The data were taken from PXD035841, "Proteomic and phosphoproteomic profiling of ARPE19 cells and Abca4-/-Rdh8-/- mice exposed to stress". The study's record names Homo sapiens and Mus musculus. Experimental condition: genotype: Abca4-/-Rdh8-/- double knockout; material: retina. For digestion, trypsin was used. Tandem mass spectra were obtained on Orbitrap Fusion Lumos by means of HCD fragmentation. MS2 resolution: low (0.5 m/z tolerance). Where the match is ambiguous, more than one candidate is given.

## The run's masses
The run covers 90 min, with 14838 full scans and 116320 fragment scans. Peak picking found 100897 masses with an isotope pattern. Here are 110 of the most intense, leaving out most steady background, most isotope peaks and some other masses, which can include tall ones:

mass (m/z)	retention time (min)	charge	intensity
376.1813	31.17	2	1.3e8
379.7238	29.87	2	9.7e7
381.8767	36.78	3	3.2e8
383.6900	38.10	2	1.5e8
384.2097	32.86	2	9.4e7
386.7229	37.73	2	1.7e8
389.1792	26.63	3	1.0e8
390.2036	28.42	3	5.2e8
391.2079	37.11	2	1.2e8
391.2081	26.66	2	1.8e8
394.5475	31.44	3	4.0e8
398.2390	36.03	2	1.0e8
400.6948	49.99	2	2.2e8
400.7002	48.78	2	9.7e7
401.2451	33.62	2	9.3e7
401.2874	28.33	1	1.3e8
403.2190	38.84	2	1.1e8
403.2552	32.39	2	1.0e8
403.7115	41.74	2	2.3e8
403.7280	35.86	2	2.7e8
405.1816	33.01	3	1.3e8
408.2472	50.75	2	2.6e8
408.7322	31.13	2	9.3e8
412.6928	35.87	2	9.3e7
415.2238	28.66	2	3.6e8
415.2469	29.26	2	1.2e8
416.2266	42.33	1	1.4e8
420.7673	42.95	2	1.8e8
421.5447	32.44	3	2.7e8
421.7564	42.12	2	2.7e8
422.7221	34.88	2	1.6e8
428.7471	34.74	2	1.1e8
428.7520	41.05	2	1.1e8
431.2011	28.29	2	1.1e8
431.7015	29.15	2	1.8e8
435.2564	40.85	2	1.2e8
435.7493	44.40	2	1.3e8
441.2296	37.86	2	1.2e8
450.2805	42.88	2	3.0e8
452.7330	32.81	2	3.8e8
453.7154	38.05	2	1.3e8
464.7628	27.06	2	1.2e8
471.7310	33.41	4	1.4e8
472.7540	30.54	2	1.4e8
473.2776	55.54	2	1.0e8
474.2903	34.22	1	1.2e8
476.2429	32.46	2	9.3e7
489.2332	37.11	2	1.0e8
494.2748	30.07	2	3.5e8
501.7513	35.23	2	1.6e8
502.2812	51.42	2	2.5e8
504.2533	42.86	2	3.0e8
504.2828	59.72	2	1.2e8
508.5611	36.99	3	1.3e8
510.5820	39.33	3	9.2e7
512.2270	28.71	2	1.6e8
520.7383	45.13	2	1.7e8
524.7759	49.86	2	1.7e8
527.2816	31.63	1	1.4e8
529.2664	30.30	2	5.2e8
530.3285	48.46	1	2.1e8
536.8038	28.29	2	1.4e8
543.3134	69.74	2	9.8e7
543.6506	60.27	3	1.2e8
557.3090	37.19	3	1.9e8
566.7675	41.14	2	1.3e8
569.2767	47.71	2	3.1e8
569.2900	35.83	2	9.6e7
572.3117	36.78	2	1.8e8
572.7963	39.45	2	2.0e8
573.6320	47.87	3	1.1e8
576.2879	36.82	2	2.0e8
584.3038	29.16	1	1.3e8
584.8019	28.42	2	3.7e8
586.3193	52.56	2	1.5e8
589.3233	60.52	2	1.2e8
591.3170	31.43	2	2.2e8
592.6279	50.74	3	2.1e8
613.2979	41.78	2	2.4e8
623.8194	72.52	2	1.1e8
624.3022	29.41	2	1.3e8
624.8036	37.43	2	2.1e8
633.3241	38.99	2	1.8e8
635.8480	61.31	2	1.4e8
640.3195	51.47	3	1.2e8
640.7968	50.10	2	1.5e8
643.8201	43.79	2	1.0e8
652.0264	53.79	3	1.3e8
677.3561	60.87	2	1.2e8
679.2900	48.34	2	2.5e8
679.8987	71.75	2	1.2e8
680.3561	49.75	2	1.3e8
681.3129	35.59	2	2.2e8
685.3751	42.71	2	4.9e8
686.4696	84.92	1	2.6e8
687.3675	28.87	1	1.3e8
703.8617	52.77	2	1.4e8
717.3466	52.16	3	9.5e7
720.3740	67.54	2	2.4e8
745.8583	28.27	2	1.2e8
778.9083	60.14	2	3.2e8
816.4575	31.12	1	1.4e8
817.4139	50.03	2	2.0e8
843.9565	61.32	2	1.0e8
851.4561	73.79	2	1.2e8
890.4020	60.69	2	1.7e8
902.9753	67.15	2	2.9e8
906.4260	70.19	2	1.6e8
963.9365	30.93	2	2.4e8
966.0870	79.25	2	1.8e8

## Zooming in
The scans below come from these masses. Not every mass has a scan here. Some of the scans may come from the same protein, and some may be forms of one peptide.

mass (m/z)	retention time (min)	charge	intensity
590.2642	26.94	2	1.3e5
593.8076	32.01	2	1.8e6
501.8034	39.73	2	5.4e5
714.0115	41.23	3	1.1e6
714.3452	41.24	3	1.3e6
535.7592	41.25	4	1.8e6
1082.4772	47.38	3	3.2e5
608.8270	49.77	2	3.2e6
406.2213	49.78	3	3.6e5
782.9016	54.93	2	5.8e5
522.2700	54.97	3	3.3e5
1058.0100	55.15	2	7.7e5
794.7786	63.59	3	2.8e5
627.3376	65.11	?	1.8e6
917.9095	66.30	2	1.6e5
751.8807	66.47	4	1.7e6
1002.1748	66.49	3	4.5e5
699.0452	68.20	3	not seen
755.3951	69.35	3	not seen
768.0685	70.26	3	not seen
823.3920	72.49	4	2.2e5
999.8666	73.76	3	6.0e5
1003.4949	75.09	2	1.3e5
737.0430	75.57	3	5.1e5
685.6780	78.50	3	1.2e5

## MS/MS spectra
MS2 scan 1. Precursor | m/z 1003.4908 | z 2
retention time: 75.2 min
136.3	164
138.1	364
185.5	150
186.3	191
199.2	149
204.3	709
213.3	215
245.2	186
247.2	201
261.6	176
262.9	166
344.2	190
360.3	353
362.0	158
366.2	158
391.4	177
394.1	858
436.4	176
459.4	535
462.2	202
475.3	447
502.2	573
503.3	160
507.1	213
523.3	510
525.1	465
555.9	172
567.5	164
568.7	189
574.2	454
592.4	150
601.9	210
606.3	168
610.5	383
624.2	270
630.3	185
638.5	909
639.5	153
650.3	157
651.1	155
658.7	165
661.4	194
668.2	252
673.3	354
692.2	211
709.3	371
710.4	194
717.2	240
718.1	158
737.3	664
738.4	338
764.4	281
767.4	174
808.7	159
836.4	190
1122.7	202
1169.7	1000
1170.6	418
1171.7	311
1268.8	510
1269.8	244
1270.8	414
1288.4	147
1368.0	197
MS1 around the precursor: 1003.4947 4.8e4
Sequence: YDDMLVVPIIENTPEEK picked at isotope +1
ID confidence: 0.65
Runners-up: YDDMLVVPIIEN[Deamidated]TPEEK, 0.10
The 1 Da shift has two readings: isotope or deamidation.
Labelled peaks (first sequence):
  1169.7 y10
  638.5 b5
  394.1 b3
  737.3 b6
  502.2 y4
  1268.8 y11
  525.1 b4
  1170.6 y10 13C
  709.3 a6
  738.4 b6 13C
  1269.8 y11 13C
  717.2 y6
  507.1 b4-H2O
  1368.0 y12
  836.4 b7
  503.3 y4 13C
  366.2 a3
  639.5 b5 13C

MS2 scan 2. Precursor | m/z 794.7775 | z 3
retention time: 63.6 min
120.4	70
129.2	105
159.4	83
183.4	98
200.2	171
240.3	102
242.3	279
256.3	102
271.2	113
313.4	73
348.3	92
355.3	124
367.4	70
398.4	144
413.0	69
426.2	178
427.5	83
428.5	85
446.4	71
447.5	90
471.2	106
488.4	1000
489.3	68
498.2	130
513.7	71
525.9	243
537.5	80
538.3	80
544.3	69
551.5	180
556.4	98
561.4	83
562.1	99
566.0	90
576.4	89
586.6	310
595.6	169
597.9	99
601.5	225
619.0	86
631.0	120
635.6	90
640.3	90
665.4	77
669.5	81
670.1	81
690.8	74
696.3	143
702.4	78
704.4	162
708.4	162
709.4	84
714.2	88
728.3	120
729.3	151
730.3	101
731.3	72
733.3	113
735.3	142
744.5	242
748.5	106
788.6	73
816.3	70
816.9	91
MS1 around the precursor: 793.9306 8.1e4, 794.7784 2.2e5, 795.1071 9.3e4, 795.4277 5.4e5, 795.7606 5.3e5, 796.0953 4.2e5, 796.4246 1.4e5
Sequence: GALLAVKPLGPTAAFSASQIPSER picked at isotope +1
ID confidence: 0.85
Runners-up: n/a
Labelled peaks:
  488.4 y4
  586.6 b13-H2O²⁺
  242.3 b3
  601.5 y5
  595.6 b13²⁺
  398.4 a5
  355.3 b4
  631.0 b14²⁺
  129.2 b2
  635.6 b7-H2O
  561.4 y10²⁺
  788.6 p-H2O³⁺
  489.3 y4 13C

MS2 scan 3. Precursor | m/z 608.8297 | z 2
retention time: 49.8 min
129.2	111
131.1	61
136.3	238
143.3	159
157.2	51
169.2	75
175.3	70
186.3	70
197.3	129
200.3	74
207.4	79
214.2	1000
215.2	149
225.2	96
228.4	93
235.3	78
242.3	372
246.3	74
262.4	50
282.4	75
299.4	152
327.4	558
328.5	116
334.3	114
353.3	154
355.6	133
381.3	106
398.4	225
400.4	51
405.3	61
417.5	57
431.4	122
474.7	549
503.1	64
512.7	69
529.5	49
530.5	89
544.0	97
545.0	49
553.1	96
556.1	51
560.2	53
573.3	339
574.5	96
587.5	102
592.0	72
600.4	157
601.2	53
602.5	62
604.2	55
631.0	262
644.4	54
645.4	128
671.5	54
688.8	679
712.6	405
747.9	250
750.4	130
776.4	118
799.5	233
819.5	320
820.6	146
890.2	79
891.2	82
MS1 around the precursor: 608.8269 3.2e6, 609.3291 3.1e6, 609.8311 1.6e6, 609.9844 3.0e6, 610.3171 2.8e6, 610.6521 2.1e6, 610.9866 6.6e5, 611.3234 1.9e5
Sequence: VNLAMDVGK[Carbamyl]AR
ID confidence: 0.90
Runners-up: n/a
Labelled peaks:
  214.2 b2
  688.8 y6
  327.4 b3
  474.7 y4
  573.3 y5
  819.5 y7
  398.4 b4
  299.4 a3
  820.6 y7 13C
  197.3 b2-NH3
  381.3 b4-NH3
  574.5 y5 13C
  228.4 y2-H2O
  246.3 y2
  175.3 y1
  186.3 a2
  417.5 y3
  671.5 y6-NH3
  644.4 b6
  157.2 y1-H2O
  400.4 y3-NH3
  529.5 b5

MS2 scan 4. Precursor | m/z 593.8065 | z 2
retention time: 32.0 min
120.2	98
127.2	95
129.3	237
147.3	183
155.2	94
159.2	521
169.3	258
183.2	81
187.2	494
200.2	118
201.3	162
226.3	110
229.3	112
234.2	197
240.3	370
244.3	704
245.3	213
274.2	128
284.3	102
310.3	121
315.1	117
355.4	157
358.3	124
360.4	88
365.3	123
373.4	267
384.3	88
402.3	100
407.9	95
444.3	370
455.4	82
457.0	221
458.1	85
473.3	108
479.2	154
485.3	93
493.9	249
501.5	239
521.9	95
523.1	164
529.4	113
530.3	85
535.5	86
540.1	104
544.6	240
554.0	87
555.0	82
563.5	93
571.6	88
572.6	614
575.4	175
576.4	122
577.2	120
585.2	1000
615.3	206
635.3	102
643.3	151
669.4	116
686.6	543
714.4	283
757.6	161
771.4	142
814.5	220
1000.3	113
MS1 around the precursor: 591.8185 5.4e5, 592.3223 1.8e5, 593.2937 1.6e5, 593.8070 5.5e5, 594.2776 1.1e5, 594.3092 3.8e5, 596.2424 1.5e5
Sequence: VSADGAAK[Carbamyl]AEPK
ID confidence: 0.90
Runners-up: n/a
Labelled peaks:
  585.2 p-H2O²⁺
  244.3 y2
  572.6 b7
  686.6 y6
  159.2 a2
  187.2 b2
  444.3 y4
  240.3 b3-H2O
  373.4 y3 or b4
  169.3 b2-H2O
  544.6 y11²⁺
  501.5 b6
  129.3 y1-H2O
  814.5 y8 or b9
  615.3 y5
  147.3 y1
  757.6 y7
  355.4 b4-H2O or y3-H2O
  226.3 y2-H2O
  402.3 a5
  407.9 y8²⁺ or b9²⁺

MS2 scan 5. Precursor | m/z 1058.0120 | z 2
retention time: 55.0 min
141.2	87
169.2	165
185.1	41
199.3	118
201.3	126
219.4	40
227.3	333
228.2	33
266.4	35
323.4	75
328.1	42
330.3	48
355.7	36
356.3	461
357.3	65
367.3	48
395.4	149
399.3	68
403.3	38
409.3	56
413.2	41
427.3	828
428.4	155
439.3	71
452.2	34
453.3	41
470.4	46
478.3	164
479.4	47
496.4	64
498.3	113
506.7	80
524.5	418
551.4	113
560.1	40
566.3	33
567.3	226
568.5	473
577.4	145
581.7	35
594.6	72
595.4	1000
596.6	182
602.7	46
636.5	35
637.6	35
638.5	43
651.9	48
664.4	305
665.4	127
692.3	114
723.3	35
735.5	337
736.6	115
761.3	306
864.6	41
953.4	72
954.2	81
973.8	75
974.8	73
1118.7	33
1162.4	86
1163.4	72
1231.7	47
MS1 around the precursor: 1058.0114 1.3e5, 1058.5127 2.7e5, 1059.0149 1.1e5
Sequence: PAPEEAPPDEEPPKEVLAEA
ID confidence: 0.80
Runners-up: n/a
Labelled peaks:
  595.4 b6
  524.5 b5
  761.3 y14²⁺
  567.3 a6
  169.2 b2
  395.4 b4
  577.4 b6-H2O
  201.3 y2-H2O
  692.3 b7
  141.2 a2
  1162.4 b11
  1163.4 b11 13C
  953.4 y9
  496.4 a5
  367.3 a4
  1231.7 a12
  219.4 y2
  403.3 y4
  266.4 b3

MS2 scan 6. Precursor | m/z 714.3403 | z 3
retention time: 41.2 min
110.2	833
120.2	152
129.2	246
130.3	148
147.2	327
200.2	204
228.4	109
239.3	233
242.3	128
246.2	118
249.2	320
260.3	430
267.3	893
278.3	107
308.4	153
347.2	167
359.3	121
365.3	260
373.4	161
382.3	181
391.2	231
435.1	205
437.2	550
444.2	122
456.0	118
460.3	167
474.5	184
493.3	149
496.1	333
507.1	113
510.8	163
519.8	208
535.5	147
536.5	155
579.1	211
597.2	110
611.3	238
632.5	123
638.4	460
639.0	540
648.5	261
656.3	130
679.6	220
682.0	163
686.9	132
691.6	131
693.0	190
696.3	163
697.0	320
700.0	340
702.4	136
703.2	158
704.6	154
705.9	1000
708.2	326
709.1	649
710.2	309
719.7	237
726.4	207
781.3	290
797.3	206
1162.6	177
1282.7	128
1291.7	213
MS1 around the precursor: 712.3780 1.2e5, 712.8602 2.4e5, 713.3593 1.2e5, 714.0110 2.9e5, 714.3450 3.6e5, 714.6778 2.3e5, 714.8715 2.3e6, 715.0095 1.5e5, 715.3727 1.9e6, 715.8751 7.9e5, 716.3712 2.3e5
Sequence: NLHQSGFSLSGSQ[Deamidated]ADDHIAR
ID confidence: 0.80
Runners-up: NLHQSGFSLSGSQADDHIAR picked at isotope +1, 0.10
The 1 Da shift has two readings: isotope or deamidation.
Labelled peaks (first sequence):
  110.2 immonium H
  639.0 y18³⁺
  496.1 y4
  781.3 y15²⁺
  365.3 b3
  611.3 y5
  679.6 y13²⁺
  726.4 y6
  797.3 y7
  200.2 a2
  347.2 b3-H2O
  536.5 b10²⁺
  120.2 immonium F
  493.3 b4
  359.3 y3
  246.2 y2

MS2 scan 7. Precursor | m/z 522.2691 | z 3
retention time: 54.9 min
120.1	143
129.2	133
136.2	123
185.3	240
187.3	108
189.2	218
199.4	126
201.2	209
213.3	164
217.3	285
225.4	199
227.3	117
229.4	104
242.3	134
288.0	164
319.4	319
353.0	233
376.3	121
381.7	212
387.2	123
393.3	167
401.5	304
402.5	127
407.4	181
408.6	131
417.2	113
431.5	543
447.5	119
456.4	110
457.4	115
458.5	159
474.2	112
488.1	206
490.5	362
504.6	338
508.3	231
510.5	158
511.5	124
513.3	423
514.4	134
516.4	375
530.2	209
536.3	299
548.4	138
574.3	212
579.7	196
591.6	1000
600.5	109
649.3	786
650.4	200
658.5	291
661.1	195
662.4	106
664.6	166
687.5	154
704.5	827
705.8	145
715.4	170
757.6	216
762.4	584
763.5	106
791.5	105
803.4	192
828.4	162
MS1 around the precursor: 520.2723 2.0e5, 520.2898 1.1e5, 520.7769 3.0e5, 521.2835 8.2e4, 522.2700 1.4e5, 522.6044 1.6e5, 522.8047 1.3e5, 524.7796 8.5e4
Sequence: C[Carbamidomethyl]C[Carbamidomethyl]SGAIIVLTK[Carbamyl]SGR
ID confidence: 0.90
Runners-up: n/a
Labelled peaks:
  591.6 y5
  704.5 y6
  649.3 b6
  762.4 b7
  431.5 b8²⁺
  516.4 p-H2O³⁺
  490.5 y4
  319.4 y3
  536.3 b5
  353.0 y6²⁺
  508.3 a5
  381.7 b7²⁺
  488.1 b9²⁺
  650.4 b6 13C
  579.7 y11²⁺
  763.5 b7 13C

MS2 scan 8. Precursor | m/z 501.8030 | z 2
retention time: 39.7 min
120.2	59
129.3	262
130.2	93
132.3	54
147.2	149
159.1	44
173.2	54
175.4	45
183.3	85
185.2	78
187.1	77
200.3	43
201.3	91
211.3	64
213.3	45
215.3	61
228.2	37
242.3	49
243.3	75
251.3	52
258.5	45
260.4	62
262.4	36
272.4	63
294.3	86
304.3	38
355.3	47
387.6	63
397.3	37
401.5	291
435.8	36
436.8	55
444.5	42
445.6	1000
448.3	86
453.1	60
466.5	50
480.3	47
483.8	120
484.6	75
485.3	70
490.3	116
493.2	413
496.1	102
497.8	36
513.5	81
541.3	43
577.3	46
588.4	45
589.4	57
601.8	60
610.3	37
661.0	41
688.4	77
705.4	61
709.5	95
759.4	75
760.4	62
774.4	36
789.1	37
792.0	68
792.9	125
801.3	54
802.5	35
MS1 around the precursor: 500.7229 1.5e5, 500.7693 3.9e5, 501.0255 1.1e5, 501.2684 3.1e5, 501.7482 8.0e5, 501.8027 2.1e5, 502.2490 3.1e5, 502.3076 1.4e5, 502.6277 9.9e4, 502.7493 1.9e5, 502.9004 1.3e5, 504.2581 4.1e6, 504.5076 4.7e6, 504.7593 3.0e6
Sequence: KGEVVPVFK
ID confidence: 0.99
Runners-up: n/a
Labelled peaks:
  493.2 p-H2O²⁺
  129.3 y1-H2O
  147.2 y1
  490.3 y4
  709.5 b7
  294.3 y2
  513.5 b5
  688.4 y6
  120.2 immonium F
  589.4 y5
  397.3 b4-NH3
  610.3 b6

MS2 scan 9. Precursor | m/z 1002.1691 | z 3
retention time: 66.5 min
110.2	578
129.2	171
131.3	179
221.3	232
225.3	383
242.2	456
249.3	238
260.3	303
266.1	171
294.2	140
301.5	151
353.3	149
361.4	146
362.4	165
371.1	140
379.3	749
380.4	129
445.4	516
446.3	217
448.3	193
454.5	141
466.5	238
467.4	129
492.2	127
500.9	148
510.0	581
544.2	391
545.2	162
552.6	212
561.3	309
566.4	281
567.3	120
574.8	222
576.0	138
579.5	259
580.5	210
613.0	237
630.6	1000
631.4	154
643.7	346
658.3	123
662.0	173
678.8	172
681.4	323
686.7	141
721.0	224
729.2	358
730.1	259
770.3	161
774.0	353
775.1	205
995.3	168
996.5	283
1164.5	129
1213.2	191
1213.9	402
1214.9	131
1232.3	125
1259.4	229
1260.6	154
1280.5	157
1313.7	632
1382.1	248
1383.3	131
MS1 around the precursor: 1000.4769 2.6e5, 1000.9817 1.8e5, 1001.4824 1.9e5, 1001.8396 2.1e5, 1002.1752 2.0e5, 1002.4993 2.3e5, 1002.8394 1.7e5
Sequence: IQHSITAQ[Deamidated]DHQPTPDSC[Carbamidomethyl]IISMVVGQLK
ID confidence: 0.30
Runners-up: IQHSITAQDHQPTPDSC[Carbamidomethyl]IISMVVGQLK picked at isotope +1, 0.20; IQHSITAQDHQ[Deamidated]PTPDSC[Carbamidomethyl]IISMVVGQLK, 0.15; IQHSITAQDHQPTPDSC[Carbamidomethyl]IISMVVGQ[Deamidated]LK, 0.10
Labelled peaks (first sequence):
  379.3 b3
  1313.7 y24²⁺
  110.2 immonium H
  445.4 y4
  242.2 b2
  1213.9 y22²⁺
  544.2 y5 or y10²⁺
  774.0 y14²⁺
  643.7 y6
  561.3 b5-H2O
  260.3 y2
  579.5 b5
  1382.1 y25²⁺
  721.0 b13-H2O²⁺
  448.3 b4-H2O
  129.2 y1-H2O
  380.4 b3 13C

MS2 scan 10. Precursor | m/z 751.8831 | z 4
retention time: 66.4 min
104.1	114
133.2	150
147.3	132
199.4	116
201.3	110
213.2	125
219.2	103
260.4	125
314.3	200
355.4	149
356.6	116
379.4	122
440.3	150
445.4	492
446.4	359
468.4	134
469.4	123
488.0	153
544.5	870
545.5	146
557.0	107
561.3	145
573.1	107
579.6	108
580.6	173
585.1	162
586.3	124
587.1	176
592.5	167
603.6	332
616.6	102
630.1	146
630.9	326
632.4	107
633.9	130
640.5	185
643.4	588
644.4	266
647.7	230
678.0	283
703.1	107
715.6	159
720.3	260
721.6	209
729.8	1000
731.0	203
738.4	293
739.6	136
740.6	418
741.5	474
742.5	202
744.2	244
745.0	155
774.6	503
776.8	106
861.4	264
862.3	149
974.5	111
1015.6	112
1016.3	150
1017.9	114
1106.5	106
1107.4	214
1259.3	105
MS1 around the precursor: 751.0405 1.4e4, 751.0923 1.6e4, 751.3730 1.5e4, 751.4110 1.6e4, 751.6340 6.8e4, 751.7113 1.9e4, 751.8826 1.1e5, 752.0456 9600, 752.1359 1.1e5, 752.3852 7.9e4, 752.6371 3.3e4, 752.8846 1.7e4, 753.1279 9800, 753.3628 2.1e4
Sequence: IQHSITAQDHQPTPDSC[Carbamidomethyl]IISMVVGQLK picked at isotope +1
ID confidence: 0.85
Runners-up: n/a
Labelled peaks:
  729.8 b13²⁺
  544.5 y5
  643.4 y6
  774.6 y7
  445.4 y4
  644.4 y6 13C
  861.4 y8
  488.0 y9²⁺
  440.3 b8²⁺
  862.3 y8 13C
  545.5 y5 13C
  561.3 b5-H2O
  147.3 y1
  260.4 y2
  379.4 b3
  104.1 immonium M
  1015.6 b18²⁺
  974.5 y9
  579.6 b5

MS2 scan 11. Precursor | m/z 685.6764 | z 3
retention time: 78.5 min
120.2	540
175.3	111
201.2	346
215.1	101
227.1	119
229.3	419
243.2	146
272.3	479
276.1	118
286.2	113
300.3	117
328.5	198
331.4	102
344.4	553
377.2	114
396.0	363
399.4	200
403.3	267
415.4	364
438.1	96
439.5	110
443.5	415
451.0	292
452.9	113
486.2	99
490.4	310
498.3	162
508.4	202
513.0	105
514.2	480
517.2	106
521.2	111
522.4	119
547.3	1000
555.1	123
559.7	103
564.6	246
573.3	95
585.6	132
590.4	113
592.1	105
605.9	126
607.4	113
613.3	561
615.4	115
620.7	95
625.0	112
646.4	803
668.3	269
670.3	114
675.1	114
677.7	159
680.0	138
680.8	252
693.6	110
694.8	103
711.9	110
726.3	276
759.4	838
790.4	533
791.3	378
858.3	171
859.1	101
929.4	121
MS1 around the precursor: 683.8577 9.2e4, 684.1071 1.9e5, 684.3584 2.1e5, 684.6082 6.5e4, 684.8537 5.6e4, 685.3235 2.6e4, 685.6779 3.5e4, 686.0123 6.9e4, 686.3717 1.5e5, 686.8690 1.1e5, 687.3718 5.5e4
Sequence: LDVATDNFFQNPELYIR
ID confidence: 0.90
Runners-up: n/a
Labelled peaks:
  120.2 immonium F
  790.4 y6
  229.3 b2
  396.0 y6²⁺
  201.2 a2
  564.6 y4
  399.4 b4
  680.0 p-H2O³⁺
  300.3 a3
  615.4 b6
  452.9 y7²⁺
  590.4 y9²⁺
  175.3 y1
  693.6 y5
  517.2 y8²⁺

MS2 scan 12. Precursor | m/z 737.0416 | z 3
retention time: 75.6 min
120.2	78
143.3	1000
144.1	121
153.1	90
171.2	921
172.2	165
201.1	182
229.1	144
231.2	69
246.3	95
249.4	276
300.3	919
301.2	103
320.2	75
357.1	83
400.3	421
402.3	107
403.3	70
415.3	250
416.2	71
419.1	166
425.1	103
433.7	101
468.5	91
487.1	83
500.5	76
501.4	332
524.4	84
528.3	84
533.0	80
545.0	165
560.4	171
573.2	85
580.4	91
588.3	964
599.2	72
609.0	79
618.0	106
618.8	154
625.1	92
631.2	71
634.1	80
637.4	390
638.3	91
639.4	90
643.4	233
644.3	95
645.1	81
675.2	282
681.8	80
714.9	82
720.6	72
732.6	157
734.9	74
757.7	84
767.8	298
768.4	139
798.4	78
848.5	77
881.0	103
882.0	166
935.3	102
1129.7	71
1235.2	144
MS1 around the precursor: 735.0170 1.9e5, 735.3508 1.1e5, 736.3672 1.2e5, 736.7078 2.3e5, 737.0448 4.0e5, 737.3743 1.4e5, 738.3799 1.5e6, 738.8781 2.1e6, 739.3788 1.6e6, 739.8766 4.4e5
Sequence: GIEFPMADLDALSPIHTPQR picked at isotope +1
ID confidence: 0.85
Runners-up: n/a
Labelled peaks:
  143.3 a2
  588.3 y16³⁺
  171.2 b2
  300.3 b3
  400.3 y3
  637.4 b12²⁺ or y17³⁺
  501.4 y4
  767.8 y14²⁺
  560.4 y10²⁺
  618.0 y11²⁺
  468.5 y8²⁺
  153.1 b2-H2O
  609.0 y11-H2O²⁺
  120.2 immonium F
  848.5 y7
  720.6 b14-H2O²⁺

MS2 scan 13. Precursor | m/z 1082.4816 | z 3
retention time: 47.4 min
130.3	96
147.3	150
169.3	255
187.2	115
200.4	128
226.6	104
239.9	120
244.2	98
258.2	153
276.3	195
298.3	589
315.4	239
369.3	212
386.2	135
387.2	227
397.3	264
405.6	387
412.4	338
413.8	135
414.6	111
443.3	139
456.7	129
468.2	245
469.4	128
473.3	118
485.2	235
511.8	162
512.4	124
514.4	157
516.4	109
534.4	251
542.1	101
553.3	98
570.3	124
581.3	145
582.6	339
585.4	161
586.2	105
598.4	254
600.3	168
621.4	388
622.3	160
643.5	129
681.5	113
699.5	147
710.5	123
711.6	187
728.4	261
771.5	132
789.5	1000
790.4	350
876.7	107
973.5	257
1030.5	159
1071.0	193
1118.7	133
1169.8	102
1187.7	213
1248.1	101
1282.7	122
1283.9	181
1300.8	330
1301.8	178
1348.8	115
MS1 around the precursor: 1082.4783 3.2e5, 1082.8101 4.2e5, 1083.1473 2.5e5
Sequence: QADVADQQTTELPAENGETENQSPASEEEK
ID confidence: 0.99
Runners-up: n/a
Labelled peaks:
  789.5 y7
  298.3 b3-NH3
  621.4 y5
  405.6 y3
  790.4 y7 13C
  1300.8 b12
  397.3 b4-NH3
  728.4 b7
  973.5 y18²⁺
  534.4 y4
  315.4 b3
  485.2 b5
  387.2 y3-H2O
  1187.7 b11
  276.3 y2
  1301.8 b12 13C
  600.3 b6
  622.3 y5 13C
  147.3 y1
  1118.7 y10
  771.5 y7-H2O
  200.4 b2
  1282.7 b12-H2O
  1348.8 y12
  516.4 y4-H2O

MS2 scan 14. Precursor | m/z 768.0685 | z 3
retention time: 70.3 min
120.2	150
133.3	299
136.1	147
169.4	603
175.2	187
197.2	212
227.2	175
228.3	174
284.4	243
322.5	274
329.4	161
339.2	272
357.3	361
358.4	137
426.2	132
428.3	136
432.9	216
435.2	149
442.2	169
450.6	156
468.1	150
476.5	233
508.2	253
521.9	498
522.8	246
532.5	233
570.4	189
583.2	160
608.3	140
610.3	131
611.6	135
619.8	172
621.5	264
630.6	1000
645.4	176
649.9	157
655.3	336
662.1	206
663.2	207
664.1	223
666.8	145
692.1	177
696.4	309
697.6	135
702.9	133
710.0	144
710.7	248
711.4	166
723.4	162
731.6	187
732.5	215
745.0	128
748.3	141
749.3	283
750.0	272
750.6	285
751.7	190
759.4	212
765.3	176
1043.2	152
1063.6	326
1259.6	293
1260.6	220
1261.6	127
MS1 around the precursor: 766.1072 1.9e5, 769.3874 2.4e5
Sequence: ARPEELSVC[Carbamidomethyl]PVSGGLSNLLFR picked at isotope +1
ID confidence: 0.75
Runners-up: n/a
Labelled peaks:
  630.6 y12²⁺
  521.9 b9²⁺
  1063.6 y10
  696.4 b6
  1259.6 y12
  749.3 y6
  710.7 y13²⁺
  532.5 y10²⁺
  1260.6 y12 13C
  663.2 b12²⁺
  570.4 b10²⁺
  175.2 y1
  692.1 b13²⁺
  645.4 y5-NH3
  765.3 b7-H2O
  619.8 b11²⁺
  711.4 b14-H2O²⁺
  583.2 b5
  120.2 immonium F
  435.2 y3
  697.6 b6 13C

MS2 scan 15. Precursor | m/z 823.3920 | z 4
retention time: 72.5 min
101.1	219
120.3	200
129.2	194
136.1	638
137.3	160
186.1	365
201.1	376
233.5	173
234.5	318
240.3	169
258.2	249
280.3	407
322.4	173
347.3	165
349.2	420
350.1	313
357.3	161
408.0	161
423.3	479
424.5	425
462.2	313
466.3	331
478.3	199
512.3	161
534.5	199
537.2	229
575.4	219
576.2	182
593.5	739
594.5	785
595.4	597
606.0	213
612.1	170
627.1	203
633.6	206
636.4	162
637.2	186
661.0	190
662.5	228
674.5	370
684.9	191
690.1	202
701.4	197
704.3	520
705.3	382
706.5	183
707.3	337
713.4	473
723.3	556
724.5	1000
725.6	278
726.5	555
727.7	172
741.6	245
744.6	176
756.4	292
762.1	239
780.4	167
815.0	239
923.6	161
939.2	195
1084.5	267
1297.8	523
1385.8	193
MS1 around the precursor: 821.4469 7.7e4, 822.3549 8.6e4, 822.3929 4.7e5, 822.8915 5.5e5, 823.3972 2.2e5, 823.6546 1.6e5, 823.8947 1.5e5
Sequence: GQEHTIDELKQDSFPISLEQAVTDAAMTSK picked at isotope +1
ID confidence: 0.60
Runners-up: GQEHTIDELKQDSFPISLEQ[Deamidated]AVTDAAMTSK, 0.25
The 1 Da shift has two readings: isotope or deamidation.
Labelled peaks (first sequence):
  723.3 y7
  726.5 y14²⁺
  186.1 b2
  466.3 y4
  1084.5 b19²⁺
  741.6 b13²⁺
  815.0 b14²⁺
  537.2 y5
  120.3 immonium F
  129.2 y1-H2O
  923.6 y9
  512.3 b9²⁺

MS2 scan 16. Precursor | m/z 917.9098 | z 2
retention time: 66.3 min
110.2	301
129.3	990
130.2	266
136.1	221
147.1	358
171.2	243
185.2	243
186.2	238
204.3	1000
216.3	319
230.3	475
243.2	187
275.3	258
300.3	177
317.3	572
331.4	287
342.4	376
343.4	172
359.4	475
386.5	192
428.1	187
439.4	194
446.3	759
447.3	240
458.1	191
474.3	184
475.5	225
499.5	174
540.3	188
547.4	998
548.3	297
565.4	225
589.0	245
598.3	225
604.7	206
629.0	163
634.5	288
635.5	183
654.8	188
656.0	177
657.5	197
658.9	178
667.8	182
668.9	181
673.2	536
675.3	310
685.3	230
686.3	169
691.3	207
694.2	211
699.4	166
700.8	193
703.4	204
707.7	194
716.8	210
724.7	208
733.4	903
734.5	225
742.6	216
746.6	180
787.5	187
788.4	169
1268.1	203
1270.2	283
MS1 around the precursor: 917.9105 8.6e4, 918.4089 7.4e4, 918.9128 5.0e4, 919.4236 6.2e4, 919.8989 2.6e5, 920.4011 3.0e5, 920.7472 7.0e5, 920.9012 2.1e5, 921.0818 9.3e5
Sequence: DNEDDNQTGLWTELGK
ID confidence: 0.99
Runners-up: n/a
Labelled peaks:
  204.3 y2
  547.4 y5
  129.3 y1-H2O
  733.4 y6
  446.3 y4
  317.3 y3
  230.3 b2
  359.4 b3
  147.1 y1
  675.3 a6
  548.3 y5 13C
  331.4 a3
  447.3 y4 13C
  685.3 b6-H2O
  734.5 y6 13C
  703.4 b6
  474.3 b4
  300.3 y3-NH3

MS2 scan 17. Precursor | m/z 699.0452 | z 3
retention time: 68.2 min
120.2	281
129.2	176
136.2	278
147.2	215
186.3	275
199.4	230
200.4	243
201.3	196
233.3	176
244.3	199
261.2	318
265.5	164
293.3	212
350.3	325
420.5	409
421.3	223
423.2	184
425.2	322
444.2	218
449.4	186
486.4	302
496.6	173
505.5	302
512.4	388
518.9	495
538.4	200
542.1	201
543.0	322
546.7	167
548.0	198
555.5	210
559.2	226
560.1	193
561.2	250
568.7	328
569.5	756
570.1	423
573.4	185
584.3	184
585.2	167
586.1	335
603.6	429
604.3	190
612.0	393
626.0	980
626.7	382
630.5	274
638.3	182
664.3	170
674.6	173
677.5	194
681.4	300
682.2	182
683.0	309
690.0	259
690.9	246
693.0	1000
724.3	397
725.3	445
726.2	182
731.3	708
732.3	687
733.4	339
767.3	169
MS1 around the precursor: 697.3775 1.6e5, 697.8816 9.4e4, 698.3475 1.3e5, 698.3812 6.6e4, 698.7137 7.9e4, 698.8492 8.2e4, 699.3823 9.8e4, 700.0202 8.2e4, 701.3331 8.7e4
Sequence: TPFQVEHVAQLLTGSPELK picked at isotope +1
ID confidence: 0.85
Runners-up: n/a
Labelled peaks:
  693.0 p-H2O³⁺
  626.0 b11²⁺
  569.5 b10²⁺
  731.3 y7
  420.5 b7²⁺
  486.4 y4
  505.5 b9²⁺
  120.2 immonium F
  630.5 y6
  147.2 y1
  573.4 y5 or b5

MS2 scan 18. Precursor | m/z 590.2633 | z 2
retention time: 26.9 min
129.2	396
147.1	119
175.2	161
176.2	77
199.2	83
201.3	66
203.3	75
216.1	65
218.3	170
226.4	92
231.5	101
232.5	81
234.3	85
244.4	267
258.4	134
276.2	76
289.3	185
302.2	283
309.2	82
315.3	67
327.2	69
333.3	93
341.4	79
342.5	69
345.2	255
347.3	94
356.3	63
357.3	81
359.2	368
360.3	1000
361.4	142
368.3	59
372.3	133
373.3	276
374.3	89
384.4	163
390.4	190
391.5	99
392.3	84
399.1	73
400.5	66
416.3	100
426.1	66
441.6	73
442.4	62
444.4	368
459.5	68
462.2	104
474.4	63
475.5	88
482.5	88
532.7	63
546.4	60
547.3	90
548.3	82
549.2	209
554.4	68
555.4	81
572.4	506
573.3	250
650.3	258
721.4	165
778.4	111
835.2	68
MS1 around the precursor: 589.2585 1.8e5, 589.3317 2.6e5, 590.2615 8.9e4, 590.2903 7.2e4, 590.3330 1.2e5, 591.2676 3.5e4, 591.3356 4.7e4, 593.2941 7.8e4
Sequence: ESQGGATSTEGR
ID confidence: 0.99
Runners-up: n/a
Labelled peaks:
  650.3 y6
  345.2 b3
  549.2 y5
  721.4 y7
  175.2 y1
  778.4 y8
  462.2 y4
  482.5 y10²⁺
  327.2 b3-H2O

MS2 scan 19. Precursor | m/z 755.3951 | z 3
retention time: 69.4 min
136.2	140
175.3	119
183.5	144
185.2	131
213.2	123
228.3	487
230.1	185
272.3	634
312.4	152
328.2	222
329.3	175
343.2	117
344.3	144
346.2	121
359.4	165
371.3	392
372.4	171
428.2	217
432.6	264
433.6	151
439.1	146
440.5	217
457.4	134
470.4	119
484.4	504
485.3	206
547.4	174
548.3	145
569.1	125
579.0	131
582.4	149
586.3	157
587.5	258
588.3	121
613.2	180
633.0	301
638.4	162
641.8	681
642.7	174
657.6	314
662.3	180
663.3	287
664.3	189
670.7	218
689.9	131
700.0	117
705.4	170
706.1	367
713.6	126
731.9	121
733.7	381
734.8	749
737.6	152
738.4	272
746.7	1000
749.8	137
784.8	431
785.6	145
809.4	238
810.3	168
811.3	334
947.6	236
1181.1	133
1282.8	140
Sequence: GDVVIVLTGWRPGSGFTNTMR picked at isotope +1
ID confidence: 0.80
Runners-up: GDVVIVLTGWRPGSGFTN[Deamidated]TMR, 0.10
Labelled peaks (first sequence):
  272.3 b3
  484.4 b5
  784.8 y14²⁺
  371.3 b4
  733.7 y13²⁺
  809.4 y7-NH3
  485.3 b5 13C
  705.4 y12²⁺
  457.4 y8²⁺
  175.3 y1

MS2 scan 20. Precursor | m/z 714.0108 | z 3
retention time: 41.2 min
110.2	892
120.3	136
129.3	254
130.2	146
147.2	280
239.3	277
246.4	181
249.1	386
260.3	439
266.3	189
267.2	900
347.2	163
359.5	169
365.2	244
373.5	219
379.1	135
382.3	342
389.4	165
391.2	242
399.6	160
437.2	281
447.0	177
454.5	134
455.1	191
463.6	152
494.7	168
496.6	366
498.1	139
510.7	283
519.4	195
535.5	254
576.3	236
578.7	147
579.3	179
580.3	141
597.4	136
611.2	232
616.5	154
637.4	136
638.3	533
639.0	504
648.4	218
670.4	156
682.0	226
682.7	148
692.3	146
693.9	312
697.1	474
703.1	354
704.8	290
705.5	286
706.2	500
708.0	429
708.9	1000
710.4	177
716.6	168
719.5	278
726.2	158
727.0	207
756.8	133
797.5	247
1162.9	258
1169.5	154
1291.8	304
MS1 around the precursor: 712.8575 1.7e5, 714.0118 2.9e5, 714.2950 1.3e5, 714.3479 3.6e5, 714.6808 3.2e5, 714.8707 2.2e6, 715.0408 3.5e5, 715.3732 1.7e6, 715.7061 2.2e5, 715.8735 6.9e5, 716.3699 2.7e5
Sequence: NLHQSGFSLSGSQADDHIAR
ID confidence: 0.99
Runners-up: n/a
Labelled peaks:
  110.2 immonium H
  638.3 y18³⁺
  249.1 y4²⁺
  496.6 y4
  535.5 y10²⁺
  797.5 y7
  365.2 b3
  611.2 y5
  347.2 b3-H2O
  726.2 y6
  578.7 y11²⁺
  637.4 b6
  120.3 immonium F

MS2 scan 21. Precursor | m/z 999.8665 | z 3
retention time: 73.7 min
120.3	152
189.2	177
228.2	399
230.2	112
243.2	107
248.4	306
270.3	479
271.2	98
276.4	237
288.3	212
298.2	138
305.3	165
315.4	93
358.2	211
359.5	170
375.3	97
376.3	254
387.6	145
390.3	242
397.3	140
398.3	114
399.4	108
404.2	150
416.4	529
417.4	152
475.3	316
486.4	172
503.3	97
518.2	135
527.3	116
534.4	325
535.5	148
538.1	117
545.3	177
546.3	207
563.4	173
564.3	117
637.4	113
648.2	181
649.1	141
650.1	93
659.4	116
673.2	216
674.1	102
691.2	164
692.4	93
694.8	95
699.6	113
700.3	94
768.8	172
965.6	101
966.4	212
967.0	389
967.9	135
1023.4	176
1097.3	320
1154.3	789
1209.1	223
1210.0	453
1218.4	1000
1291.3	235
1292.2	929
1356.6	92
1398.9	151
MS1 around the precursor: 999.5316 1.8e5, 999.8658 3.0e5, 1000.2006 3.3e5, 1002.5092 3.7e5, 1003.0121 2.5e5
Sequence: TSVQFQNFLPTVVHPGDLQ[Deamidated]TQLAVQTK
ID confidence: 0.45
Runners-up: TSVQFQNFLPTVVHPGDLQTQ[Deamidated]LAVQTK, 0.25; TSVQFQNFLPTVVHPGDLQTQLAVQTK picked at isotope +1, 0.15
Labelled peaks (first sequence):
  1218.4 y22²⁺
  1154.3 y21²⁺
  416.4 b4
  270.3 b3-H2O
  967.0 y18²⁺
  1097.3 y20²⁺
  475.3 y4
  248.4 y2
  376.3 y3
  288.3 b3
  358.2 y3-H2O
  545.3 b5-H2O
  189.2 b2
  563.4 b5
  417.4 b4 13C
  120.3 immonium F
  659.4 y6
  230.2 y2-H2O

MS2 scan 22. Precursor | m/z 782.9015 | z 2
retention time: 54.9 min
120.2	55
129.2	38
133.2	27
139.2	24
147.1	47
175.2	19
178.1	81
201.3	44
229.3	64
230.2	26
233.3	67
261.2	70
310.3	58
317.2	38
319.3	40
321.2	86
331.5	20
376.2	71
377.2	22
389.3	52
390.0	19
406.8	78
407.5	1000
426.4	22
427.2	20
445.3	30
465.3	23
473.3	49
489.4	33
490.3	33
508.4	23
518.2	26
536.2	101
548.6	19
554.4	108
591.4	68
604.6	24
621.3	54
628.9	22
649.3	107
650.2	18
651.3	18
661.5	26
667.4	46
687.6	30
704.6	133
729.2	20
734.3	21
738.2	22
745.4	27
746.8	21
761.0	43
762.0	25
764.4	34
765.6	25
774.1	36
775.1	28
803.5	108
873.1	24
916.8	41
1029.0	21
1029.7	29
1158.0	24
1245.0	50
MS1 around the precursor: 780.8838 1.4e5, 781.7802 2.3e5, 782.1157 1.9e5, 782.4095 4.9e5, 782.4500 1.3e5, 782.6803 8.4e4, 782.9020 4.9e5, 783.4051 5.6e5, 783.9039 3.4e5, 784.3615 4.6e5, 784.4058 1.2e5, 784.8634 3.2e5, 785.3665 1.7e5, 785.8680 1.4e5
Same neutral mass as scan 7, in a different charge state and at about the same time. Shared peaks include that scan's b5, b6, y3, y5 and y6.
Sequence: C[Carbamidomethyl]C[Carbamidomethyl]SGAIIVLTK[Carbamyl]SGR
ID confidence: 0.90
Runners-up: n/a
Labelled peaks:
  704.6 y6
  803.5 y7
  649.3 b6
  536.2 b5
  321.2 b2
  591.4 y5
  1245.0 y12
  473.3 y4-NH3
  916.8 y8
  319.3 y3
  774.1 p-H2O²⁺
  1029.7 y9
  133.2 a1
  518.2 b5-H2O
  465.3 b4
  175.2 y1
  650.2 b6 13C

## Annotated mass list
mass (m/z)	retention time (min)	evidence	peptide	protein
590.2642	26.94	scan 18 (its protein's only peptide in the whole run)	ESQGGATSTEGR	Spart (rests on one peptide)
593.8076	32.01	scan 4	VSADGAAK[Carbamyl]AEPK	Hmgn1
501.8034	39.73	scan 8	KGEVVPVFK	Bbs7
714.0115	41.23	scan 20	NLHQSGFSLSGSQADDHIAR	Dpysl4
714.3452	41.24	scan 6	NLHQSGFSLSGSQ[Deamidated]ADDHIAR (uncertain)	Dpysl4
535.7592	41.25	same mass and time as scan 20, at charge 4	NLHQSGFSLSGSQADDHIAR	Dpysl4
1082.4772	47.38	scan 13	QADVADQQTTELPAENGETENQSPASEEEK	Hmgn1
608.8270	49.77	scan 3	VNLAMDVGK[Carbamyl]AR	Pkm
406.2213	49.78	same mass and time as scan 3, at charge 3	VNLAMDVGK[Carbamyl]AR	Pkm
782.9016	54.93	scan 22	C[Carbamidomethyl]C[Carbamidomethyl]SGAIIVLTK[Carbamyl]SGR	Pkm
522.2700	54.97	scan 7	C[Carbamidomethyl]C[Carbamidomethyl]SGAIIVLTK[Carbamyl]SGR	Pkm
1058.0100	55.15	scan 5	PAPEEAPPDEEPPKEVLAEA (uncertain)	Rom1, if the peptide is right
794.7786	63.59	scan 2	GALLAVKPLGPTAAFSASQIPSER picked at isotope +1	Pip5k1c
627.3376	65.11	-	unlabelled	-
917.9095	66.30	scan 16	DNEDDNQTGLWTELGK	Glmn
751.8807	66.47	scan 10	IQHSITAQDHQPTPDSC[Carbamidomethyl]IISMVVGQLK picked at isotope +1	Nutf2
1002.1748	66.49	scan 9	IQHSITAQ[Deamidated]DHQPTPDSC[Carbamidomethyl]IISMVVGQLK (only a guess)	Nutf2, if the peptide is right
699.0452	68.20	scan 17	TPFQVEHVAQLLTGSPELK picked at isotope +1	Dcps
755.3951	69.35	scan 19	GDVVIVLTGWRPGSGFTNTMR picked at isotope +1 (modification uncertain)	Pkm
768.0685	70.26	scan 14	ARPEELSVC[Carbamidomethyl]PVSGGLSNLLFR picked at isotope +1 (uncertain)	Chkb, if the peptide is right
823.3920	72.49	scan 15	GQEHTIDELKQDSFPISLEQAVTDAAMTSK picked at isotope +1 (uncertain)	Map2, if the peptide is right
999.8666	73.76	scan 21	TSVQFQNFLPTVVHPGDLQ[Deamidated]TQLAVQTK (modification uncertain)	Ap2a1
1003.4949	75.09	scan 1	YDDMLVVPIIENTPEEK picked at isotope +1 (uncertain)	Apip, if the peptide is right
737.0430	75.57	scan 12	GIEFPMADLDALSPIHTPQR picked at isotope +1	Tom1l2
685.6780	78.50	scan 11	LDVATDNFFQNPELYIR	Dcun1d1

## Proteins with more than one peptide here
- Scans 3, 7, 19 and 22: 3 peptides of Pyruvate kinase PKM (Pkm, P52480). These scans cover residues 423-436, 490-500 and 506-526 of its 531 residues.
- Scans 4 and 13: 2 peptides of Non-histone chromosomal protein HMG-14 (Hmgn1, P18608). These scans cover residues 6-17 and 62-91 of its 96 residues.